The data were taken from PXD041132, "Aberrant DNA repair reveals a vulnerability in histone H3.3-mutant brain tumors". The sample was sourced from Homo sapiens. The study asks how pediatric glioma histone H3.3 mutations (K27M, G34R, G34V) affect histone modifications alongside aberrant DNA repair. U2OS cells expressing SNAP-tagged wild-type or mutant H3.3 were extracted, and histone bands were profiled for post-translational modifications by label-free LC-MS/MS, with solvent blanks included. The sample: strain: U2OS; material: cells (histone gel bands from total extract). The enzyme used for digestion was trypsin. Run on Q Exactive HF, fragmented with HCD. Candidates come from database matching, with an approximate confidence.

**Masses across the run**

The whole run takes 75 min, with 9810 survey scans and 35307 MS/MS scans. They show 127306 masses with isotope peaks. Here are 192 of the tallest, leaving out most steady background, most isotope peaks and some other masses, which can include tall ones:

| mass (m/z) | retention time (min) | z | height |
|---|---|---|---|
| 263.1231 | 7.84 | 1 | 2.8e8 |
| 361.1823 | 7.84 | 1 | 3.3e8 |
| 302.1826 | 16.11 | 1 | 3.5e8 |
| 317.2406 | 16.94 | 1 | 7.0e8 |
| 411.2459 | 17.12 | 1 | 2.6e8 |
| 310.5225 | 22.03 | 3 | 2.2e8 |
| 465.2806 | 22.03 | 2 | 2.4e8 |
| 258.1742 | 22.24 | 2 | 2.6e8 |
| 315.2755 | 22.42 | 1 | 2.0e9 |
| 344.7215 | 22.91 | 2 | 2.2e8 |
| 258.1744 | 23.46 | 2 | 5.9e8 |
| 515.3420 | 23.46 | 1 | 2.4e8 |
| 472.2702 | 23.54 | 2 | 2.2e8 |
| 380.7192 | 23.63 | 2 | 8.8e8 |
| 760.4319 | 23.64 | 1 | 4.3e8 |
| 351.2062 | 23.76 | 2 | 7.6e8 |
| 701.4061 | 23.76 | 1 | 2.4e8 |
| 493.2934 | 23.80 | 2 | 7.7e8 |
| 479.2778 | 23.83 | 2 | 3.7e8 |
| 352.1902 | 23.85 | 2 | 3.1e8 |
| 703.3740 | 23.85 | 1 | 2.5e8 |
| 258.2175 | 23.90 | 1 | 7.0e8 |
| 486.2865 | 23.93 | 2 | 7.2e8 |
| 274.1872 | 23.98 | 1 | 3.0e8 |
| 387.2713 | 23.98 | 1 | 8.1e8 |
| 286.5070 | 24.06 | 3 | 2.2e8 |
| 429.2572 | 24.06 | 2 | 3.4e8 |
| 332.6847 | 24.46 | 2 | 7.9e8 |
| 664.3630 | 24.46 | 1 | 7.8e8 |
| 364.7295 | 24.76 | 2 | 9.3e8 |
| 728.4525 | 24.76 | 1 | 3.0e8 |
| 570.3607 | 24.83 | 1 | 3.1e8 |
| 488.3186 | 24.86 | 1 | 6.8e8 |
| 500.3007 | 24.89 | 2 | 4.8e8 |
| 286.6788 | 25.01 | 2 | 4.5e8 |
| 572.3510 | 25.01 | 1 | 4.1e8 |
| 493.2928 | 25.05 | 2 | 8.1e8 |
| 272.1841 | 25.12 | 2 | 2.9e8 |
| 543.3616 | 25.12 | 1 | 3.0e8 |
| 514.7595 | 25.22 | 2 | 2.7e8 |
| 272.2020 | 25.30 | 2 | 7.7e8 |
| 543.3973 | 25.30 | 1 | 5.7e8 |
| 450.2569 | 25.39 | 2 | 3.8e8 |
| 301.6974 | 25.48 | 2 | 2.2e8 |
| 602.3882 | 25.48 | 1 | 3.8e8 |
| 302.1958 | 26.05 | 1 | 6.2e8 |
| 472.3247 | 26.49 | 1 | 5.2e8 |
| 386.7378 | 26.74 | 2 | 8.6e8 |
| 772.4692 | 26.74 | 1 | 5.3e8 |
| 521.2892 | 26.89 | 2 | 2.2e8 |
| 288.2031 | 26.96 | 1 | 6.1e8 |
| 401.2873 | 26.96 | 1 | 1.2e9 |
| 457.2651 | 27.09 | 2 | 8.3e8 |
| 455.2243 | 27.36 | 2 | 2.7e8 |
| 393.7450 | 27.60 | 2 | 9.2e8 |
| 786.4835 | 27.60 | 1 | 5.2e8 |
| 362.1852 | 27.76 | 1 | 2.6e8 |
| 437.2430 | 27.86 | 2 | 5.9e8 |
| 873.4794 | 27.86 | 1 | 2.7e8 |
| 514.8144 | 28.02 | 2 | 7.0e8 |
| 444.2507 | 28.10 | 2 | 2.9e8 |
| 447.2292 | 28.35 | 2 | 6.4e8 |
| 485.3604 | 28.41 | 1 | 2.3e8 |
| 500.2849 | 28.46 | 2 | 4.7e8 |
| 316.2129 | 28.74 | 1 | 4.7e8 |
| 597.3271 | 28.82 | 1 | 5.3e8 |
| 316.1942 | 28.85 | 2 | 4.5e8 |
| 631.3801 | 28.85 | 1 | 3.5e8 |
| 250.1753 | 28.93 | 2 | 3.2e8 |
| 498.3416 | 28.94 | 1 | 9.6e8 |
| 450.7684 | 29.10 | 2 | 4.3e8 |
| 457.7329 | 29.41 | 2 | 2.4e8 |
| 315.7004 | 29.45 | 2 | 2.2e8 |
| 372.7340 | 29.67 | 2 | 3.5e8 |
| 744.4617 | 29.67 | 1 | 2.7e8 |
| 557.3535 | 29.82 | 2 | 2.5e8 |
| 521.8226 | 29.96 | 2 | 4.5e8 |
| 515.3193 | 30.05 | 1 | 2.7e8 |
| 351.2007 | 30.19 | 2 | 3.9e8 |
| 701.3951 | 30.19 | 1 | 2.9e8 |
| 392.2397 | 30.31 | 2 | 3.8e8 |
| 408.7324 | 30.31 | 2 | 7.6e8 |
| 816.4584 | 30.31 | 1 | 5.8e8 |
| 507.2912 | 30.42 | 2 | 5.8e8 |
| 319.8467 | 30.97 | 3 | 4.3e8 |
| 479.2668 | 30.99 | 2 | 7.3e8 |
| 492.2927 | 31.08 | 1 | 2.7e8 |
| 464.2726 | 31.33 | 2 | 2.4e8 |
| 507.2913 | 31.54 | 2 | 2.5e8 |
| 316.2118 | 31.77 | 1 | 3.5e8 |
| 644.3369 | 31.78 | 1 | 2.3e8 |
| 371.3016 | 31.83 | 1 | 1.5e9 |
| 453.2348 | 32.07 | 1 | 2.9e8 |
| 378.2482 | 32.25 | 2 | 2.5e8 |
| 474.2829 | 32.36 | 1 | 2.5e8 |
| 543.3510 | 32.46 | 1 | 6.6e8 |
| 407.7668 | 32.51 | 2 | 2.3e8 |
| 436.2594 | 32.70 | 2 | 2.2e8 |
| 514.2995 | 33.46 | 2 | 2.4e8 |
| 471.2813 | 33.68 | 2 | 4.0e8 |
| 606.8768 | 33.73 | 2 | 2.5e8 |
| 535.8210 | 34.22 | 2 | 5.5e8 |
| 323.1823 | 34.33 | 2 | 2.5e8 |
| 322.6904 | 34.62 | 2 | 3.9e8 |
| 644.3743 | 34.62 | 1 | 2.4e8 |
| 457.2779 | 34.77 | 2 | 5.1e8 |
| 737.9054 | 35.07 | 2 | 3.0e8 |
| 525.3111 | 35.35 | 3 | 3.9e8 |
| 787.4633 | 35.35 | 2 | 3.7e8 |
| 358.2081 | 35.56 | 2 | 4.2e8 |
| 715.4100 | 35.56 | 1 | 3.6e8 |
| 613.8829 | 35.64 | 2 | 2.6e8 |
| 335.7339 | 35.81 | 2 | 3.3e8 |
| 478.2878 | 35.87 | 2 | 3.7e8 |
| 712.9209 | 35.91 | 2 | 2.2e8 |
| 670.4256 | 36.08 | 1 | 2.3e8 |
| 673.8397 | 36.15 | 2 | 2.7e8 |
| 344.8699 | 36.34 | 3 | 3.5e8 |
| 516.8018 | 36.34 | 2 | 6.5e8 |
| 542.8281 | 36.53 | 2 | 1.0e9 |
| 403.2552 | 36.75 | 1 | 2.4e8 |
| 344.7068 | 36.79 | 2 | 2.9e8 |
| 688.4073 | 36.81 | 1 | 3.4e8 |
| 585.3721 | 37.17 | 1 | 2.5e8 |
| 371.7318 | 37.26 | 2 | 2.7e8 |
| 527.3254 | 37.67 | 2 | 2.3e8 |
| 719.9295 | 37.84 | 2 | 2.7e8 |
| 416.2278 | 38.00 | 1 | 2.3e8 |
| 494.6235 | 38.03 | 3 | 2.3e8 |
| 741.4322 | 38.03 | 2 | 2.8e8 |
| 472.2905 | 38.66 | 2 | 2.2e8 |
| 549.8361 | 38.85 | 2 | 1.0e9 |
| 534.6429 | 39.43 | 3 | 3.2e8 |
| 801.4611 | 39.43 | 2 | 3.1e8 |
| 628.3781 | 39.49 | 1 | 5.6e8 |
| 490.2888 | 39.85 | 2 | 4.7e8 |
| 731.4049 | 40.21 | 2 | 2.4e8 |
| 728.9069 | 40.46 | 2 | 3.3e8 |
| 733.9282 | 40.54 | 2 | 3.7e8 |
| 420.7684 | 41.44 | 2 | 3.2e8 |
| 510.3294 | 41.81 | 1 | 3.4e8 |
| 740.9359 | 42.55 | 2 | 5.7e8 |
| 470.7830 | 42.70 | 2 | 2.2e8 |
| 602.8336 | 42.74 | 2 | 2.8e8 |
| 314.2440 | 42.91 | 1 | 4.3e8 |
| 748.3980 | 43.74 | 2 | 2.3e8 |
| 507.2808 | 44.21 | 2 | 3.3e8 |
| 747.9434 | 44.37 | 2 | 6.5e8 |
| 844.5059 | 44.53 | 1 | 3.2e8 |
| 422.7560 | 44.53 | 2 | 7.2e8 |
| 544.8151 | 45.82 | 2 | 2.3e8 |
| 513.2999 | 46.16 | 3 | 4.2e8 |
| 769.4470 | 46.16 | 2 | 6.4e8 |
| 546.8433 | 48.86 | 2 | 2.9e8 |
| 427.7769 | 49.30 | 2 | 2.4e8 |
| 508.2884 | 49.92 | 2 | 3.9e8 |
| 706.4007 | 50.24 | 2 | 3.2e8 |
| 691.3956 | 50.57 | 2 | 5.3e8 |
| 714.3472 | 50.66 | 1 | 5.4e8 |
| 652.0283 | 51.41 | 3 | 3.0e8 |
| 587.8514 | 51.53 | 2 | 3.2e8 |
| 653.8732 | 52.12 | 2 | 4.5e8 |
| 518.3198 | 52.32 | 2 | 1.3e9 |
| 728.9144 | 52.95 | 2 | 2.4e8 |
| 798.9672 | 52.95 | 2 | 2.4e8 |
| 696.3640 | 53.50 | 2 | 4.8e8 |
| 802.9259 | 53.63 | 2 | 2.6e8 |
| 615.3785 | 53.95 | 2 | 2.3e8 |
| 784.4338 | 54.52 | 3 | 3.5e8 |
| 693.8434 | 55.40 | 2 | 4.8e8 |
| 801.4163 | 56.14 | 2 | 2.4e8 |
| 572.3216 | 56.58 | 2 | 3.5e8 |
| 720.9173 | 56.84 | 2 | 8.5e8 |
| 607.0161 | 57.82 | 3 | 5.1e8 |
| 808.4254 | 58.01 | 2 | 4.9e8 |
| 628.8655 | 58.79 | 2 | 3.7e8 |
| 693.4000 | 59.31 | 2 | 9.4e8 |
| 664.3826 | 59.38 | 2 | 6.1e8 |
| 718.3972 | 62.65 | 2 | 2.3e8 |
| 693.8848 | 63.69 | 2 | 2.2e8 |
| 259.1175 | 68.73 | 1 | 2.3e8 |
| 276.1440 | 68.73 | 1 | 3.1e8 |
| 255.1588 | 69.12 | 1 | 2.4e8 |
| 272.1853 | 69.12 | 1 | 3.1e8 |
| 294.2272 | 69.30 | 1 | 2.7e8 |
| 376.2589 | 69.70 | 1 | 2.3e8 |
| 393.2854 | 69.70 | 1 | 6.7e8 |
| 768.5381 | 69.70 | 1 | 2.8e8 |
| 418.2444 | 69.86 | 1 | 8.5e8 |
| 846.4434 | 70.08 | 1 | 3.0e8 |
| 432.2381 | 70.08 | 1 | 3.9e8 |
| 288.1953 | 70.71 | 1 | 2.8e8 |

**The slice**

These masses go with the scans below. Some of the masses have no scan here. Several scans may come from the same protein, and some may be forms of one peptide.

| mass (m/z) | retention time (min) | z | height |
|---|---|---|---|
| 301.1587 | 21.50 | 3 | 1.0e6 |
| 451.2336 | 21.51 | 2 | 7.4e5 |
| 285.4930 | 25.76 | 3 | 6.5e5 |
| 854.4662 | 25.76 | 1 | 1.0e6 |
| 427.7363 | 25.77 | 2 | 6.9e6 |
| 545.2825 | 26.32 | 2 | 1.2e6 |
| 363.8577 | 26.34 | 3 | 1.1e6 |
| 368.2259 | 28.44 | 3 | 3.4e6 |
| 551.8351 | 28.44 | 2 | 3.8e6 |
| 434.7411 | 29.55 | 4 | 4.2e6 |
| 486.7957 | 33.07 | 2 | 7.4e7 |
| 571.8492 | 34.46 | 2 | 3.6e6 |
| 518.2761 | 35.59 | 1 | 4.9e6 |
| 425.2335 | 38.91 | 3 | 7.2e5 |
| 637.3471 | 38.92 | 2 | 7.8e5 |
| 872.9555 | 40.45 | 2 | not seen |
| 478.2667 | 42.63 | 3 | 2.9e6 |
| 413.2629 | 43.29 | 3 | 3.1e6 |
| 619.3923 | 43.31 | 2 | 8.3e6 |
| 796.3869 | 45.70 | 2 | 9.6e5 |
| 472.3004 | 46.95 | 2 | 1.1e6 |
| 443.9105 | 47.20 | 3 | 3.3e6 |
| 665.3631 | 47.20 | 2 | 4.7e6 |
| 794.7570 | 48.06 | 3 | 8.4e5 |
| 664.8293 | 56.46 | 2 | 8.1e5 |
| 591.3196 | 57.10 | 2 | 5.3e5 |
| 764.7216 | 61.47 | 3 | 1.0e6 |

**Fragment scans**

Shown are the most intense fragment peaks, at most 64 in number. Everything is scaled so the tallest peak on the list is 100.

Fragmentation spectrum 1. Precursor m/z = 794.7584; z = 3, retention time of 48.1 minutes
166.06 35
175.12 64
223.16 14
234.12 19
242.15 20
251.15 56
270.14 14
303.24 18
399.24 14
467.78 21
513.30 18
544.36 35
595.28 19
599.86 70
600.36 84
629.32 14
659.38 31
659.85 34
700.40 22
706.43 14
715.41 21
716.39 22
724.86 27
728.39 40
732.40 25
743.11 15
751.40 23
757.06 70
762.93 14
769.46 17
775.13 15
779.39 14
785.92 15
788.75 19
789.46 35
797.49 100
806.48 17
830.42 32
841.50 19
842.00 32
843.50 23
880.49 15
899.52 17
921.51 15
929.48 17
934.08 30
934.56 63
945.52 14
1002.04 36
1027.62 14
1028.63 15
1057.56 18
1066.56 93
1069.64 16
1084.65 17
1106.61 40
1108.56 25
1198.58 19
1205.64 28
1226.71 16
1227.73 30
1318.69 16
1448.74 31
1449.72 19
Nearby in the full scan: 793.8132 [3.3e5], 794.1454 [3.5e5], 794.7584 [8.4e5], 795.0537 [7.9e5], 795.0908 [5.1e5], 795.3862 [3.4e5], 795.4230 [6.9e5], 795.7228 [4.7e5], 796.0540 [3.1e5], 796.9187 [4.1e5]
Annotated peaks:
175.12 y1
797.49 y7
399.24 y7^2
934.56 y8
467.78 y8^2
1106.61 y10
880.49 y15^2
1002.04 y17^2
1066.56 y18^2
757.06 y19^3
251.15 b2
1205.64 b9
1448.74 b12
724.86 b12^2
1057.56 y18-H2O^2
223.16 a2
788.75 precursor-H2O^3
First choice: IHENEK[Propionyl]RLEAGDHPVELLAR [toss-up]
Source protein: SPARC (SPARC, P09486), if the peptide is right

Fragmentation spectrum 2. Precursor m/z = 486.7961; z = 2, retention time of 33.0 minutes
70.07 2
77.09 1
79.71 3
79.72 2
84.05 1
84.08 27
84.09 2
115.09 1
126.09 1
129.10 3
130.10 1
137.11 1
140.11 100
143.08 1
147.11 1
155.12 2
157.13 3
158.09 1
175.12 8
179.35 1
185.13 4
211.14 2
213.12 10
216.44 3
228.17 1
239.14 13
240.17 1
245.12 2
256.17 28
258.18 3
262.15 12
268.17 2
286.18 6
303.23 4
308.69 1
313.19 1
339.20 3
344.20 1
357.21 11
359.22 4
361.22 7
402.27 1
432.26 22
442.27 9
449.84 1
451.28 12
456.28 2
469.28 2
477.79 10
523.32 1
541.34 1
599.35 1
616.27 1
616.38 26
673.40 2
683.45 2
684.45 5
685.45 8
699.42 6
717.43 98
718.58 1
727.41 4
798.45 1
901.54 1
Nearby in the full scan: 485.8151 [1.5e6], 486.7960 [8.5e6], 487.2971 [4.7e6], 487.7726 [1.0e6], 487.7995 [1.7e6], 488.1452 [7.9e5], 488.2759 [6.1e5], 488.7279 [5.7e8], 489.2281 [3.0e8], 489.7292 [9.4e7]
Annotated peaks:
175.12 y1
262.15 y2
361.22 y3
432.26 y4
616.38 y5
308.69 y5^2
717.43 y6
359.22 y6^2
901.54 y7
451.28 y7^2
256.17 b2
357.21 b3
541.34 b4
158.09 y1-NH3
245.12 y2-NH3
344.20 y3-NH3
599.35 y5-NH3
699.42 y6-H2O
442.27 y7-H2O^2
239.14 b2-NH3
339.20 b3-H2O
523.32 b4-H2O
228.17 a2
477.79 precursor-H2O^2
258.18 internal K[Propionyl]T-CO
268.17 internal K[Propionyl]T-H2O
286.18 internal K[Propionyl]T
456.28 internal TK[Propionyl]AV
First choice: AK[Propionyl]TK[Propionyl]AVSR [very likely]
Source protein: Histone H2A.Z (H2AZ1, P0C0S5)

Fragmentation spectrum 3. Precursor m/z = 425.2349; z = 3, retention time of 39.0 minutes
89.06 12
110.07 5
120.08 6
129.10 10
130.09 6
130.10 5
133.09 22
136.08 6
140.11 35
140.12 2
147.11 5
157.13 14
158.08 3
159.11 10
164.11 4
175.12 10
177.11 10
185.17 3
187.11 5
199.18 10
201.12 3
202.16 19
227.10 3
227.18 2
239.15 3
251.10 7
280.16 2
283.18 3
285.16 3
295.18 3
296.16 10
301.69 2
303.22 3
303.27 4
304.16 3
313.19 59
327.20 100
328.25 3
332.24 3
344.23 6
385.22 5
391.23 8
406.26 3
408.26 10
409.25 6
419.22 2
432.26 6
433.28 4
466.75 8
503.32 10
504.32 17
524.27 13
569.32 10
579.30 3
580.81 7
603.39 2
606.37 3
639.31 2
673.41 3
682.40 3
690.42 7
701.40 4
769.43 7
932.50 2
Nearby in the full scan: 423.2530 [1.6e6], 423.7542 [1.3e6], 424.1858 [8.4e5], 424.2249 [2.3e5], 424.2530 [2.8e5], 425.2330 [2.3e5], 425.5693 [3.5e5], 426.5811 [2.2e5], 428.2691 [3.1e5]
Annotated peaks:
175.12 y1
304.16 y2
432.26 y3
569.32 y4
285.16 y4^2
682.40 y5
769.43 y6
385.22 y6^2
932.50 y7
466.75 y7^2
524.27 y8^2
580.81 y9^2
227.18 b2
199.18 a2
110.07 immonium H
136.08 immonium Y
First choice: LLDYSLHKER [near certain]
Source protein: Protein canopy homolog 3 (CNPY3, Q9BT09)

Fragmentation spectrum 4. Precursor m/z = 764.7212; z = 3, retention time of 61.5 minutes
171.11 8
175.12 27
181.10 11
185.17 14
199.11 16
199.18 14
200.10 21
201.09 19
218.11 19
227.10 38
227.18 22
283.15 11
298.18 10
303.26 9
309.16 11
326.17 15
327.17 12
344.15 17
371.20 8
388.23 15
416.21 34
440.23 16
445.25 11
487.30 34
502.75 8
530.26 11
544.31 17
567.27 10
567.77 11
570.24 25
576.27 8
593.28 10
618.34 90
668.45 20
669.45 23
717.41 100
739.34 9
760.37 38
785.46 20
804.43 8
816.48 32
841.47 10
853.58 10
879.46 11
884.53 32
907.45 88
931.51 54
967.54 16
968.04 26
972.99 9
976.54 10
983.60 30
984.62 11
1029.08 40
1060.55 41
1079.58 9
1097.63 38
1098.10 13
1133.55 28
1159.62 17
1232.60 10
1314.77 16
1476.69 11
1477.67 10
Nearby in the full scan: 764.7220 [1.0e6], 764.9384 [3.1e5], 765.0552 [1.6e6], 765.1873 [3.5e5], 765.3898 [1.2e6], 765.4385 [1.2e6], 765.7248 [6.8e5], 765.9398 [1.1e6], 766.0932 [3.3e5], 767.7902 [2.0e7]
Annotated peaks:
175.12 y1
388.23 y3
487.30 y4
618.34 y5
717.41 y6
816.48 y7
931.51 y8
1060.55 y9
1159.62 y10
576.27 b4
760.37 b5
907.45 b6
502.75 b7^2
1133.55 b8
567.27 b8^2
1232.60 b9
1476.69 b11
371.20 y3-NH3
283.15 a2
879.46 a6
199.11 internal PE-CO
227.10 internal PE
326.17 internal PEV
344.15 internal VED
570.24 internal PEVED
567.77 b8^2+i
First choice: FYQHK[Propionyl]FPEVEDVVMVNVR [very likely]
Source protein: Eukaryotic translation initiation factor 2 subunit 1 (EIF2S1, P05198)

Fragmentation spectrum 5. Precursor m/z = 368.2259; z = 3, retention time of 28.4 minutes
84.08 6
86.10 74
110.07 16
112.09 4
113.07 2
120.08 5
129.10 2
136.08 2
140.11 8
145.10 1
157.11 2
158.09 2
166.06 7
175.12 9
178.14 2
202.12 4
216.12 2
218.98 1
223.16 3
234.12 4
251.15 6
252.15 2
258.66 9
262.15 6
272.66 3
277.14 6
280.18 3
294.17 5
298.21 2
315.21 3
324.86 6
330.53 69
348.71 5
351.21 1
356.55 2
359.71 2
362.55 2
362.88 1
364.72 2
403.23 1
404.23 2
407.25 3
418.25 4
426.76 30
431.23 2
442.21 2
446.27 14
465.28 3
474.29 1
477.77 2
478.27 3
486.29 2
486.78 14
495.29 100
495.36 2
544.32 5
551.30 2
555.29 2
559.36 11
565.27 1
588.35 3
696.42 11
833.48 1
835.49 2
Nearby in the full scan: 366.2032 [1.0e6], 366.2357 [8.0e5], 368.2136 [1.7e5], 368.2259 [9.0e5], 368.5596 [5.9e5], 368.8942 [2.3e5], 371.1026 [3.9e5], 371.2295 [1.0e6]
Annotated peaks:
175.12 y1
262.15 y2
446.27 y3
559.36 y4
280.18 y4^2
696.42 y5
348.71 y5^2
426.76 y6^2
495.29 y7^2
330.53 y7^3
251.15 b2
407.25 b3
544.32 b4
272.66 b4^2
157.11 y1-H2O
158.09 y1-NH3
835.49 y6-NH3
418.25 y6-NH3^2
486.29 y7-H2O^2
486.78 y7-NH3^2
223.16 a2
362.55 precursor-NH3^3
294.17 internal HR
298.21 internal LK[Propionyl]
431.23 internal HRH
86.10 immonium L/I
110.07 immonium H
112.09 immonium R-NH3
First choice: IHRHLK[Propionyl]SR [very likely]
Source protein: Histone H2A.Z (H2AZ1, P0C0S5)

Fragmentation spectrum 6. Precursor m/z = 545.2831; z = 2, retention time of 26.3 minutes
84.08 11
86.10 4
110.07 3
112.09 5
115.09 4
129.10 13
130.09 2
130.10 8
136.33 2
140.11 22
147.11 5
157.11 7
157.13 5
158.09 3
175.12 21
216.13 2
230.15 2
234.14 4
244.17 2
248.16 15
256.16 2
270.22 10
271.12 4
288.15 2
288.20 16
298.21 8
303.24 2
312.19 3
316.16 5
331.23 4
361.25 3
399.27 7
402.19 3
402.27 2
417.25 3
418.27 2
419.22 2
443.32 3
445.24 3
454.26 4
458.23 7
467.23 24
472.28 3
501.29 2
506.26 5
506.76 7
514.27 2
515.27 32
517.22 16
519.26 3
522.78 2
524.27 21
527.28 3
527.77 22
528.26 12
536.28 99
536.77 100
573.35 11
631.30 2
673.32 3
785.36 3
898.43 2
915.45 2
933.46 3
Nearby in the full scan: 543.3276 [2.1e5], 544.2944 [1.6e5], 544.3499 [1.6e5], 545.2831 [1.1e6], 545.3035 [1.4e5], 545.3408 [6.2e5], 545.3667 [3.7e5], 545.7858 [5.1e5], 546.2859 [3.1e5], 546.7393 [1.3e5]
Annotated peaks:
175.12 y1
288.20 y2
417.25 y3
573.35 y4
288.15 b2
402.19 b3
517.22 b4
673.32 b5
915.45 b7
458.23 b7^2
157.11 y1-H2O
158.09 y1-NH3
271.12 b2-NH3
898.43 b7-NH3
536.28 precursor-H2O^2
536.77 precursor-NH3^2
86.10 immonium L/I
112.09 immonium R-NH3
First choice: MRNDRELR [near certain]
Source protein: U6 snRNA-associated Sm-like protein LSm3 (LSM3, P62310)

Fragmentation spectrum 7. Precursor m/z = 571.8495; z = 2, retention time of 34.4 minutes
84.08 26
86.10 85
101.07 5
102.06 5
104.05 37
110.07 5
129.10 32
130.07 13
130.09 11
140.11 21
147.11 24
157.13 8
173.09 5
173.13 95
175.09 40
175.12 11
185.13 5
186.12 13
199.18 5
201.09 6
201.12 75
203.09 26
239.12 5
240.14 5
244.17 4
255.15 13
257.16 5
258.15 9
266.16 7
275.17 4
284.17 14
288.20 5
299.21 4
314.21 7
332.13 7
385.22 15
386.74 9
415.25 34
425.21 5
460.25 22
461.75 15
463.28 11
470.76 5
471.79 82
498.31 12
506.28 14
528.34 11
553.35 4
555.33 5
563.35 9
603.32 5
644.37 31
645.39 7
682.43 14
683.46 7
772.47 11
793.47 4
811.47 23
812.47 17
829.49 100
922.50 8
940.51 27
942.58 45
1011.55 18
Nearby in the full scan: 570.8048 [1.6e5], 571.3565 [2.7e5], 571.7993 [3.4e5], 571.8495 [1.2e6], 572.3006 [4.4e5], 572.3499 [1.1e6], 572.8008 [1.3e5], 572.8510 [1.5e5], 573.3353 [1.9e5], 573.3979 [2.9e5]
Annotated peaks:
147.11 y1
275.17 y2
460.25 y4
644.37 y5
772.47 y6
386.74 y6^2
829.49 y7
415.25 y7^2
942.58 y8
471.79 y8^2
528.34 y9^2
201.12 b2
314.21 b3
129.10 y1-H2O
130.09 y1-NH3
257.16 y2-H2O
258.15 y2-NH3
385.22 y3-H2O
812.47 y7-NH3
463.28 y8-NH3^2
173.13 a2
186.12 internal GK
299.21 internal IGK
84.08 immonium K-NH3
86.10 immonium L/I
101.07 immonium Q
First choice: SLIGKK[Propionyl]GQQK [very likely]
Source protein: Histone H2A.Z (H2AZ1, P0C0S5) (or a close relative)

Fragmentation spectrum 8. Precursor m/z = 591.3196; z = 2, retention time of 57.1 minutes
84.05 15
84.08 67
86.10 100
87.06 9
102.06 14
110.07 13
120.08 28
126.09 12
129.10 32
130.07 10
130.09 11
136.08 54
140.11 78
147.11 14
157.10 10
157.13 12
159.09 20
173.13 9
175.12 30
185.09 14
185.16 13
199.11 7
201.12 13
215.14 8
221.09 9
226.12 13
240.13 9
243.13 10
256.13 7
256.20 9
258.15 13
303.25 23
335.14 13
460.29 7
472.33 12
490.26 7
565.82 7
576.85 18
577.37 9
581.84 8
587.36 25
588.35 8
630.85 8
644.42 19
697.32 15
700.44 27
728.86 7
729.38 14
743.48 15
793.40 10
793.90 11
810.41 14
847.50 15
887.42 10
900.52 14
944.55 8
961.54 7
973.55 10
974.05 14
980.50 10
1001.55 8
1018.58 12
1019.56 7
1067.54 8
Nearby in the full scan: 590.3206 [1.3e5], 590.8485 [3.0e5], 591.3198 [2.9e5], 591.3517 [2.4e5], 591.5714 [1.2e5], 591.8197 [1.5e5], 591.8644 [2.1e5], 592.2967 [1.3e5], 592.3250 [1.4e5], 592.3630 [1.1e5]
Annotated peaks:
175.12 y1
472.33 y3
587.36 y4
700.44 y5
847.50 y6
961.54 y7
1018.58 y8
221.09 b2
335.14 b3
1001.55 y8-NH3
86.10 immonium L/I
87.06 immonium N
120.08 immonium F
136.08 immonium Y
First choice: YGNFIDK[Propionyl]LR [very likely]
Source protein: GTP-binding protein 10 (GTPBP10, A4D1E9)

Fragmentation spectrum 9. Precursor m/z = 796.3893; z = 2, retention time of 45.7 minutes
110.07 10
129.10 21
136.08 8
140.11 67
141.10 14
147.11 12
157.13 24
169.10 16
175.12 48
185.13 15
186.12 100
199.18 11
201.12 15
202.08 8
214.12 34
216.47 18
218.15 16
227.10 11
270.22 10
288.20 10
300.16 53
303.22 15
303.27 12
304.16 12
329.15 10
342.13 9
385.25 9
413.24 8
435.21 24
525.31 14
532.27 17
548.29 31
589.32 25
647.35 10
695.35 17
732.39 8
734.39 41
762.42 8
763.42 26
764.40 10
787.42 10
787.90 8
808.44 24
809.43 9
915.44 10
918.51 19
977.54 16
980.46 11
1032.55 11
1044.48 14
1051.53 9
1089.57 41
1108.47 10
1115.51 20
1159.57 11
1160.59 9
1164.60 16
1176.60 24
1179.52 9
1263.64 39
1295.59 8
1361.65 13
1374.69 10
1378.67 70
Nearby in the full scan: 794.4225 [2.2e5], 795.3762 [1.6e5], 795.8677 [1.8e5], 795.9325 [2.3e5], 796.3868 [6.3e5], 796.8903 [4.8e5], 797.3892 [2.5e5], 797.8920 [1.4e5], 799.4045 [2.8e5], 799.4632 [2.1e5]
Annotated peaks:
175.12 y1
304.16 y2
435.21 y3
548.29 y4
647.35 y5
734.39 y6
918.51 y7
1032.55 y8
1089.57 y9
1176.60 y10
1263.64 y11
1378.67 y12
214.12 b2
329.15 b3
1361.65 y12-NH3
186.12 a2
First choice: NVDSSGNK[Propionyl]SVLMER [very likely]
Source protein: Scaffold attachment factor B1 (SAFB, Q15424)

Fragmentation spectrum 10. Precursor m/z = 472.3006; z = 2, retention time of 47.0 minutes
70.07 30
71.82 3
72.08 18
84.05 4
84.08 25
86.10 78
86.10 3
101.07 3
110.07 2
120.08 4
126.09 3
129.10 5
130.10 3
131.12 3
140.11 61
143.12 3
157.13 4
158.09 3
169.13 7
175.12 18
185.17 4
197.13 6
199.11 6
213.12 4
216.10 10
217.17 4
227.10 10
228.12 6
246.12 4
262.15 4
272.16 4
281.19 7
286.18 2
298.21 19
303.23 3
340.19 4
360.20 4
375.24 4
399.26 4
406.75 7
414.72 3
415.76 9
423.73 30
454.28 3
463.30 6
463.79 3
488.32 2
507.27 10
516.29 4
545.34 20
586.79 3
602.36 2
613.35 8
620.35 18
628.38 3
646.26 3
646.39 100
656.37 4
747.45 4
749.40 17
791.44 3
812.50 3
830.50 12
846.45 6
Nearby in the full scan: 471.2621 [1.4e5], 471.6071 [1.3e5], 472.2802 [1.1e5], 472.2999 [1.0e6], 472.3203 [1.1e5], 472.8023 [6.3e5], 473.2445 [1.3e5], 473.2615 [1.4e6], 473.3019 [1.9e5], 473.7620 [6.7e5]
Annotated peaks:
175.12 y1
262.15 y2
375.24 y3
488.32 y4
545.34 y5
646.39 y6
830.50 y7
415.76 y7^2
298.21 b2
399.26 b3
158.09 y1-NH3
628.38 y6-H2O
812.50 y7-H2O
406.75 y7-H2O^2
281.19 b2-NH3
463.30 precursor-H2O^2
463.79 precursor-NH3^2
272.16 internal TGL
286.18 internal K[Propionyl]T
86.10 immonium L/I
First choice: LK[Propionyl]TGLLSR [very likely]
Source protein: Protein SLX4IP (SLX4IP, Q5VYV7)

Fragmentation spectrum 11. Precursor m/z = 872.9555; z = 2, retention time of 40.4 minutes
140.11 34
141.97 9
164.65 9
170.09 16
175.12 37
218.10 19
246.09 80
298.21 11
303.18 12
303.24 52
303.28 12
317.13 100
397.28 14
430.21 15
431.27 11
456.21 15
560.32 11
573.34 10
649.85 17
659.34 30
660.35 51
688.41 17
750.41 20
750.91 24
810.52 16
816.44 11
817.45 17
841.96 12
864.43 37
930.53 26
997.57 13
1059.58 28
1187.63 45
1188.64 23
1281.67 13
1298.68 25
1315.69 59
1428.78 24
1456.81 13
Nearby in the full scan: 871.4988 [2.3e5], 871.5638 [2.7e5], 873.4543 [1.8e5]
Annotated peaks:
175.12 y1
303.18 y2
431.27 y3
560.32 y4
688.41 y5
817.45 y6
930.53 y7
1059.58 y8
1187.63 y9
1315.69 y10
1428.78 y11
750.41 y12^2
246.09 b2
317.13 b3
430.21 b4
1298.68 y10-NH3
649.85 y10-NH3^2
218.10 a2
864.43 precursor-NH3^2
750.91 y12^2+i
First choice: NMAIQQELEKEKQR [near certain]
Source protein: STAM-binding protein (STAMBP, O95630)

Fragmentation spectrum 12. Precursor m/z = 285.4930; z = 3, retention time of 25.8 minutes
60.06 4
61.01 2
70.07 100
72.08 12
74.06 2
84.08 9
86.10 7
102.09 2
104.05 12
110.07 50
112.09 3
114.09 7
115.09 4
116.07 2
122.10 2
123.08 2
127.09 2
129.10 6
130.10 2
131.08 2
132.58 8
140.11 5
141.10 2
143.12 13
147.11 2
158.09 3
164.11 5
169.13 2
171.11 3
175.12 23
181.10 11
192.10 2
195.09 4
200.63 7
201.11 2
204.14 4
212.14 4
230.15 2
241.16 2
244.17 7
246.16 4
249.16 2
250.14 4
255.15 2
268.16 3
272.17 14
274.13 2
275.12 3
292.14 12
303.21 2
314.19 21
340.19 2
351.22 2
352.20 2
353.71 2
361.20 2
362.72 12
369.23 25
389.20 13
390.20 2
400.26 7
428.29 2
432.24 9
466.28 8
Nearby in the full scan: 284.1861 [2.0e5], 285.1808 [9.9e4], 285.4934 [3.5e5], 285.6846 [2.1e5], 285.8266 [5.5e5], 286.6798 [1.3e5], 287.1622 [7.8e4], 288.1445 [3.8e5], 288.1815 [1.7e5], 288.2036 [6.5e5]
Annotated peaks:
175.12 y1
272.17 y2
369.23 y3
466.28 y4
195.09 b2
292.14 b3
389.20 b4
158.09 y1-NH3
255.15 y2-NH3
351.22 y3-H2O
352.20 y3-NH3
274.13 b3-H2O
361.20 a4
70.07 immonium P
110.07 immonium H
112.09 immonium R-NH3
First choice: HGPPPPPR [near certain]
Source protein: RNA binding motif protein, X-linked-like-1 (RBMXL1, Q96E39)

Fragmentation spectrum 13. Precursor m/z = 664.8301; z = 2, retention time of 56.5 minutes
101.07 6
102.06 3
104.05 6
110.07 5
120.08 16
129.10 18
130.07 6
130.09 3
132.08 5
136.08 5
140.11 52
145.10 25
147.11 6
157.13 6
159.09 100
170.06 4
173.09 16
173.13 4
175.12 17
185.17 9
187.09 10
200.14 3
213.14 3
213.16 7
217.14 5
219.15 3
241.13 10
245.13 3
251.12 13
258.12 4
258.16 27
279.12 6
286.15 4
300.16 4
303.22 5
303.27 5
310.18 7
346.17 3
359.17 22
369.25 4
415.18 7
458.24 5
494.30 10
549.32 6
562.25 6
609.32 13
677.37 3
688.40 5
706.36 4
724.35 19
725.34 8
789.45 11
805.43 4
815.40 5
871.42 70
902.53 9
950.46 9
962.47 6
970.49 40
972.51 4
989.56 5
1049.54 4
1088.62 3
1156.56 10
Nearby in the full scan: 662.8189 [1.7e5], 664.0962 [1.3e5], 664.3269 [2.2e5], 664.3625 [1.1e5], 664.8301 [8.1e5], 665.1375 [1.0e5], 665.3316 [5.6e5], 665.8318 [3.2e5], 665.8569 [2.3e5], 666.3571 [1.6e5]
Annotated peaks:
147.11 y1
310.18 y2
494.30 y3
609.32 y4
724.35 y5
871.42 y6
970.49 y7
1156.56 y8
173.09 b2
359.17 b3
458.24 b4
129.10 y1-H2O
130.09 y1-NH3
145.10 a2
258.12 internal AW
258.16 internal WV-CO
286.15 internal WV
300.16 internal DK[Propionyl]
415.18 internal DDK[Propionyl]
562.25 internal FDDK[Propionyl]
120.08 immonium F
136.08 immonium Y
159.09 immonium W
First choice: TAWVFDDK[Propionyl]YK [very likely]
Source protein: Eukaryotic translation initiation factor 2 subunit 1 (EIF2S1, P05198)

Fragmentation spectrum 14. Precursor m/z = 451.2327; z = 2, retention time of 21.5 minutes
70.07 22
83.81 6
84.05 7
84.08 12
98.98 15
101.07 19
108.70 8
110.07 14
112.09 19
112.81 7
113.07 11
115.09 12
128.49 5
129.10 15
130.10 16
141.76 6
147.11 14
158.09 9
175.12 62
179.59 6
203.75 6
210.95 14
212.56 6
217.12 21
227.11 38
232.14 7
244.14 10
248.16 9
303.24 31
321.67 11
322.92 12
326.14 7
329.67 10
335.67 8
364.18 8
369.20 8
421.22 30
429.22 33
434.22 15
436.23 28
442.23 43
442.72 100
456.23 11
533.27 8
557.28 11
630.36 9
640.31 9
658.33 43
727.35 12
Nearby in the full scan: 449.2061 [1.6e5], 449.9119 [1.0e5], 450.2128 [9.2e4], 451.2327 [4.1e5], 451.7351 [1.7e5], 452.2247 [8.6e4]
Annotated peaks:
175.12 y1
232.14 y2
369.20 y3
456.23 y4
557.28 y5
658.33 y6
329.67 y6^2
244.14 b2
533.27 b5
335.67 b6^2
727.35 b7
364.18 b7^2
158.09 y1-NH3
227.11 b2-NH3
442.23 precursor-H2O^2
442.72 precursor-NH3^2
110.07 immonium H
112.09 immonium R-NH3
First choice: SRTTSHGR [near certain]
Source protein: Histone H2A.Z (H2AZ1, P0C0S5)

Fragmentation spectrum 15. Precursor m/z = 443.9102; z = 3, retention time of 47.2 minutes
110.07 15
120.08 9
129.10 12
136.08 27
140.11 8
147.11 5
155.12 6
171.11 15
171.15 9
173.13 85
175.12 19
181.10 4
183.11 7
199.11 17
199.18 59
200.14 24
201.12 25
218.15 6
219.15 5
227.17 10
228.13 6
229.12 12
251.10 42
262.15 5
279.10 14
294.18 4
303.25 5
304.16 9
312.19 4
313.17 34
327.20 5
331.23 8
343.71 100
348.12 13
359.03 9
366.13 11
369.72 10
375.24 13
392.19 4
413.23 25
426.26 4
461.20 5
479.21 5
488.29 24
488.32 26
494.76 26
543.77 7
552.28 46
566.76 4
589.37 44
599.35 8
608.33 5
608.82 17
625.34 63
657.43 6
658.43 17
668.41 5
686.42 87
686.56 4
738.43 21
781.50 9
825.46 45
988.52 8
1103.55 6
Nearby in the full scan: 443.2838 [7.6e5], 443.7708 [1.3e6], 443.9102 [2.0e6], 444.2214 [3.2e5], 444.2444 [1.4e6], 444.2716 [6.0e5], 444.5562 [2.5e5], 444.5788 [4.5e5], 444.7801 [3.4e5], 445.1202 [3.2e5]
Relative to scan 3, the neutral mass is about 56.03 Da heavier. Recurring here: scan 3's b2, y1 and y2. Shifted by that mass, divided by the ion's charge: scan 3's y4 to 625.34, y4^2 to 313.17, y5 to 738.43, y6 to 825.46, y6^2 to 413.23.
Annotated peaks:
175.12 y1
304.16 y2
625.34 y4
313.17 y4^2
738.43 y5
369.72 y5^2
825.46 y6
413.23 y6^2
988.52 y7
494.76 y7^2
1103.55 y8
552.28 y8^2
608.82 y9^2
227.17 b2
543.77 y8-NH3^2
199.18 a2
348.12 internal DYS-H2O
366.13 internal DYS
392.19 internal LDY
479.21 internal LDYS
110.07 immonium H
136.08 immonium Y
First choice: LLDYSLHK[Propionyl]ER [very likely]
Source protein: Protein canopy homolog 3 (CNPY3, Q9BT09)

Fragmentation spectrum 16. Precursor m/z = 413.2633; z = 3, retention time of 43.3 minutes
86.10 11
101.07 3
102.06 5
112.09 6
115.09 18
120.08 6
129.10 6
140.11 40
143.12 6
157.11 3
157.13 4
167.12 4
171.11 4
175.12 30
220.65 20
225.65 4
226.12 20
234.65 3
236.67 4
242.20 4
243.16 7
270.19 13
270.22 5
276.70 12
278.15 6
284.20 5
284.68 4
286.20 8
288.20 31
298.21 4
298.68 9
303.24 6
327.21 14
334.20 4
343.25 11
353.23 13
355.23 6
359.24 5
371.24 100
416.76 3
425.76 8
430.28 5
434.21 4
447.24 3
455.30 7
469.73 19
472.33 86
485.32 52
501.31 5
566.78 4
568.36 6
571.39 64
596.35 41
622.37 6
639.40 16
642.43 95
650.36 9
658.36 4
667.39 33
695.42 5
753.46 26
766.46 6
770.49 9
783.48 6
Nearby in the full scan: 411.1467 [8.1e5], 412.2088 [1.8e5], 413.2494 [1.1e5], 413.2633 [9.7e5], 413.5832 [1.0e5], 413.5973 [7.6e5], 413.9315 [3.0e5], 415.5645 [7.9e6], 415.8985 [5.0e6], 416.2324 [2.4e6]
Annotated peaks:
175.12 y1
288.20 y2
472.33 y3
236.67 y3^2
571.39 y4
286.20 y4^2
642.43 y5
770.49 y6
270.19 b2
371.24 b3
234.65 b4^2
596.35 b5
298.68 b5^2
667.39 b6
334.20 b6^2
766.46 b7
157.11 y1-H2O
455.30 y3-NH3
753.46 y6-NH3
425.76 y7-NH3^2
353.23 b3-H2O
225.65 b4-H2O^2
650.36 b6-NH3
242.20 a2
343.25 a3
568.36 a5
639.40 a6
143.12 internal AV-CO
171.11 internal AV
226.12 internal PQ
270.22 internal K[Propionyl]I-CO
284.20 internal VK[Propionyl]
298.21 internal K[Propionyl]I
355.23 internal AVK[Propionyl]
86.10 immonium L/I
101.07 immonium Q
112.09 immonium R-NH3
First choice: RLTPQAVK[Propionyl]IR [very likely]
Source protein: Eukaryotic translation initiation factor 2 subunit 1 (EIF2S1, P05198)

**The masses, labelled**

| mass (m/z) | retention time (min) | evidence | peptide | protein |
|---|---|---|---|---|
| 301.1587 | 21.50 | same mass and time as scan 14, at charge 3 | SRTTSHGR | H2AZ1 |
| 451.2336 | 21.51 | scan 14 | SRTTSHGR | H2AZ1 |
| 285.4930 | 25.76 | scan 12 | HGPPPPPR | RBMXL1 |
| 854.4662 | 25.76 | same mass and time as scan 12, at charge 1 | HGPPPPPR | RBMXL1 |
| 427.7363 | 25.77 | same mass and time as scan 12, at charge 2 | HGPPPPPR | RBMXL1 |
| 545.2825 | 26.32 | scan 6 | MRNDRELR | LSM3 |
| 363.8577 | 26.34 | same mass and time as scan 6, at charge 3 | MRNDRELR | LSM3 |
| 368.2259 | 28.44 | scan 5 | IHRHLK[Propionyl]SR | H2AZ1 |
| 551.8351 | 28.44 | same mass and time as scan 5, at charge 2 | IHRHLK[Propionyl]SR | H2AZ1 |
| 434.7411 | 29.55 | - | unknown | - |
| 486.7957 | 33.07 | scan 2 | AK[Propionyl]TK[Propionyl]AVSR | H2AZ1 |
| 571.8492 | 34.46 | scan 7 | SLIGKK[Propionyl]GQQK | H2AZ1 (or a close relative) |
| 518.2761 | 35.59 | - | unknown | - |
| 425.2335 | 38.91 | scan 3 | LLDYSLHKER | CNPY3 |
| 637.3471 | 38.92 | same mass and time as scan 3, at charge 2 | LLDYSLHKER | CNPY3 |
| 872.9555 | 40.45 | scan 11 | NMAIQQELEKEKQR | STAMBP |
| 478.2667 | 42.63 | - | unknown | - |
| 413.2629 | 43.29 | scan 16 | RLTPQAVK[Propionyl]IR | EIF2S1 |
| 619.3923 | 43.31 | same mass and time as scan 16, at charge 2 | RLTPQAVK[Propionyl]IR | EIF2S1 |
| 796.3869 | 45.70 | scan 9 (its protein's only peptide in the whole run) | NVDSSGNK[Propionyl]SVLMER | SAFB (rests on one peptide) |
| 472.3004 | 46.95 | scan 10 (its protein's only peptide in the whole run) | LK[Propionyl]TGLLSR | SLX4IP (rests on one peptide) |
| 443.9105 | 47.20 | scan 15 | LLDYSLHK[Propionyl]ER | CNPY3 |
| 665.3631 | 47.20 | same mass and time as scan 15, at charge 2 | LLDYSLHK[Propionyl]ER | CNPY3 |
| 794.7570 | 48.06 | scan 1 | IHENEK[Propionyl]RLEAGDHPVELLAR (only a guess) | SPARC, if the peptide is right |
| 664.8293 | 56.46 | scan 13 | TAWVFDDK[Propionyl]YK | EIF2S1 |
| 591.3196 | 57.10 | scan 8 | YGNFIDK[Propionyl]LR | GTPBP10 |
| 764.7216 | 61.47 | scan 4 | FYQHK[Propionyl]FPEVEDVVMVNVR | EIF2S1 |

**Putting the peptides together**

- Scans 2, 5, 7 and 14: 4 peptides of Histone H2A.Z (H2AZ1, P0C0S5). These scans cover residues 13-20, 33-46 and 117-126 of its 128 residues. 1 of the peptides could also come from a close relative.
- Scans 4, 13 and 16: 3 peptides of Eukaryotic translation initiation factor 2 subunit 1 (EIF2S1, P05198). These scans cover residues 8-25, 134-143 and 183-192 of its 315 residues.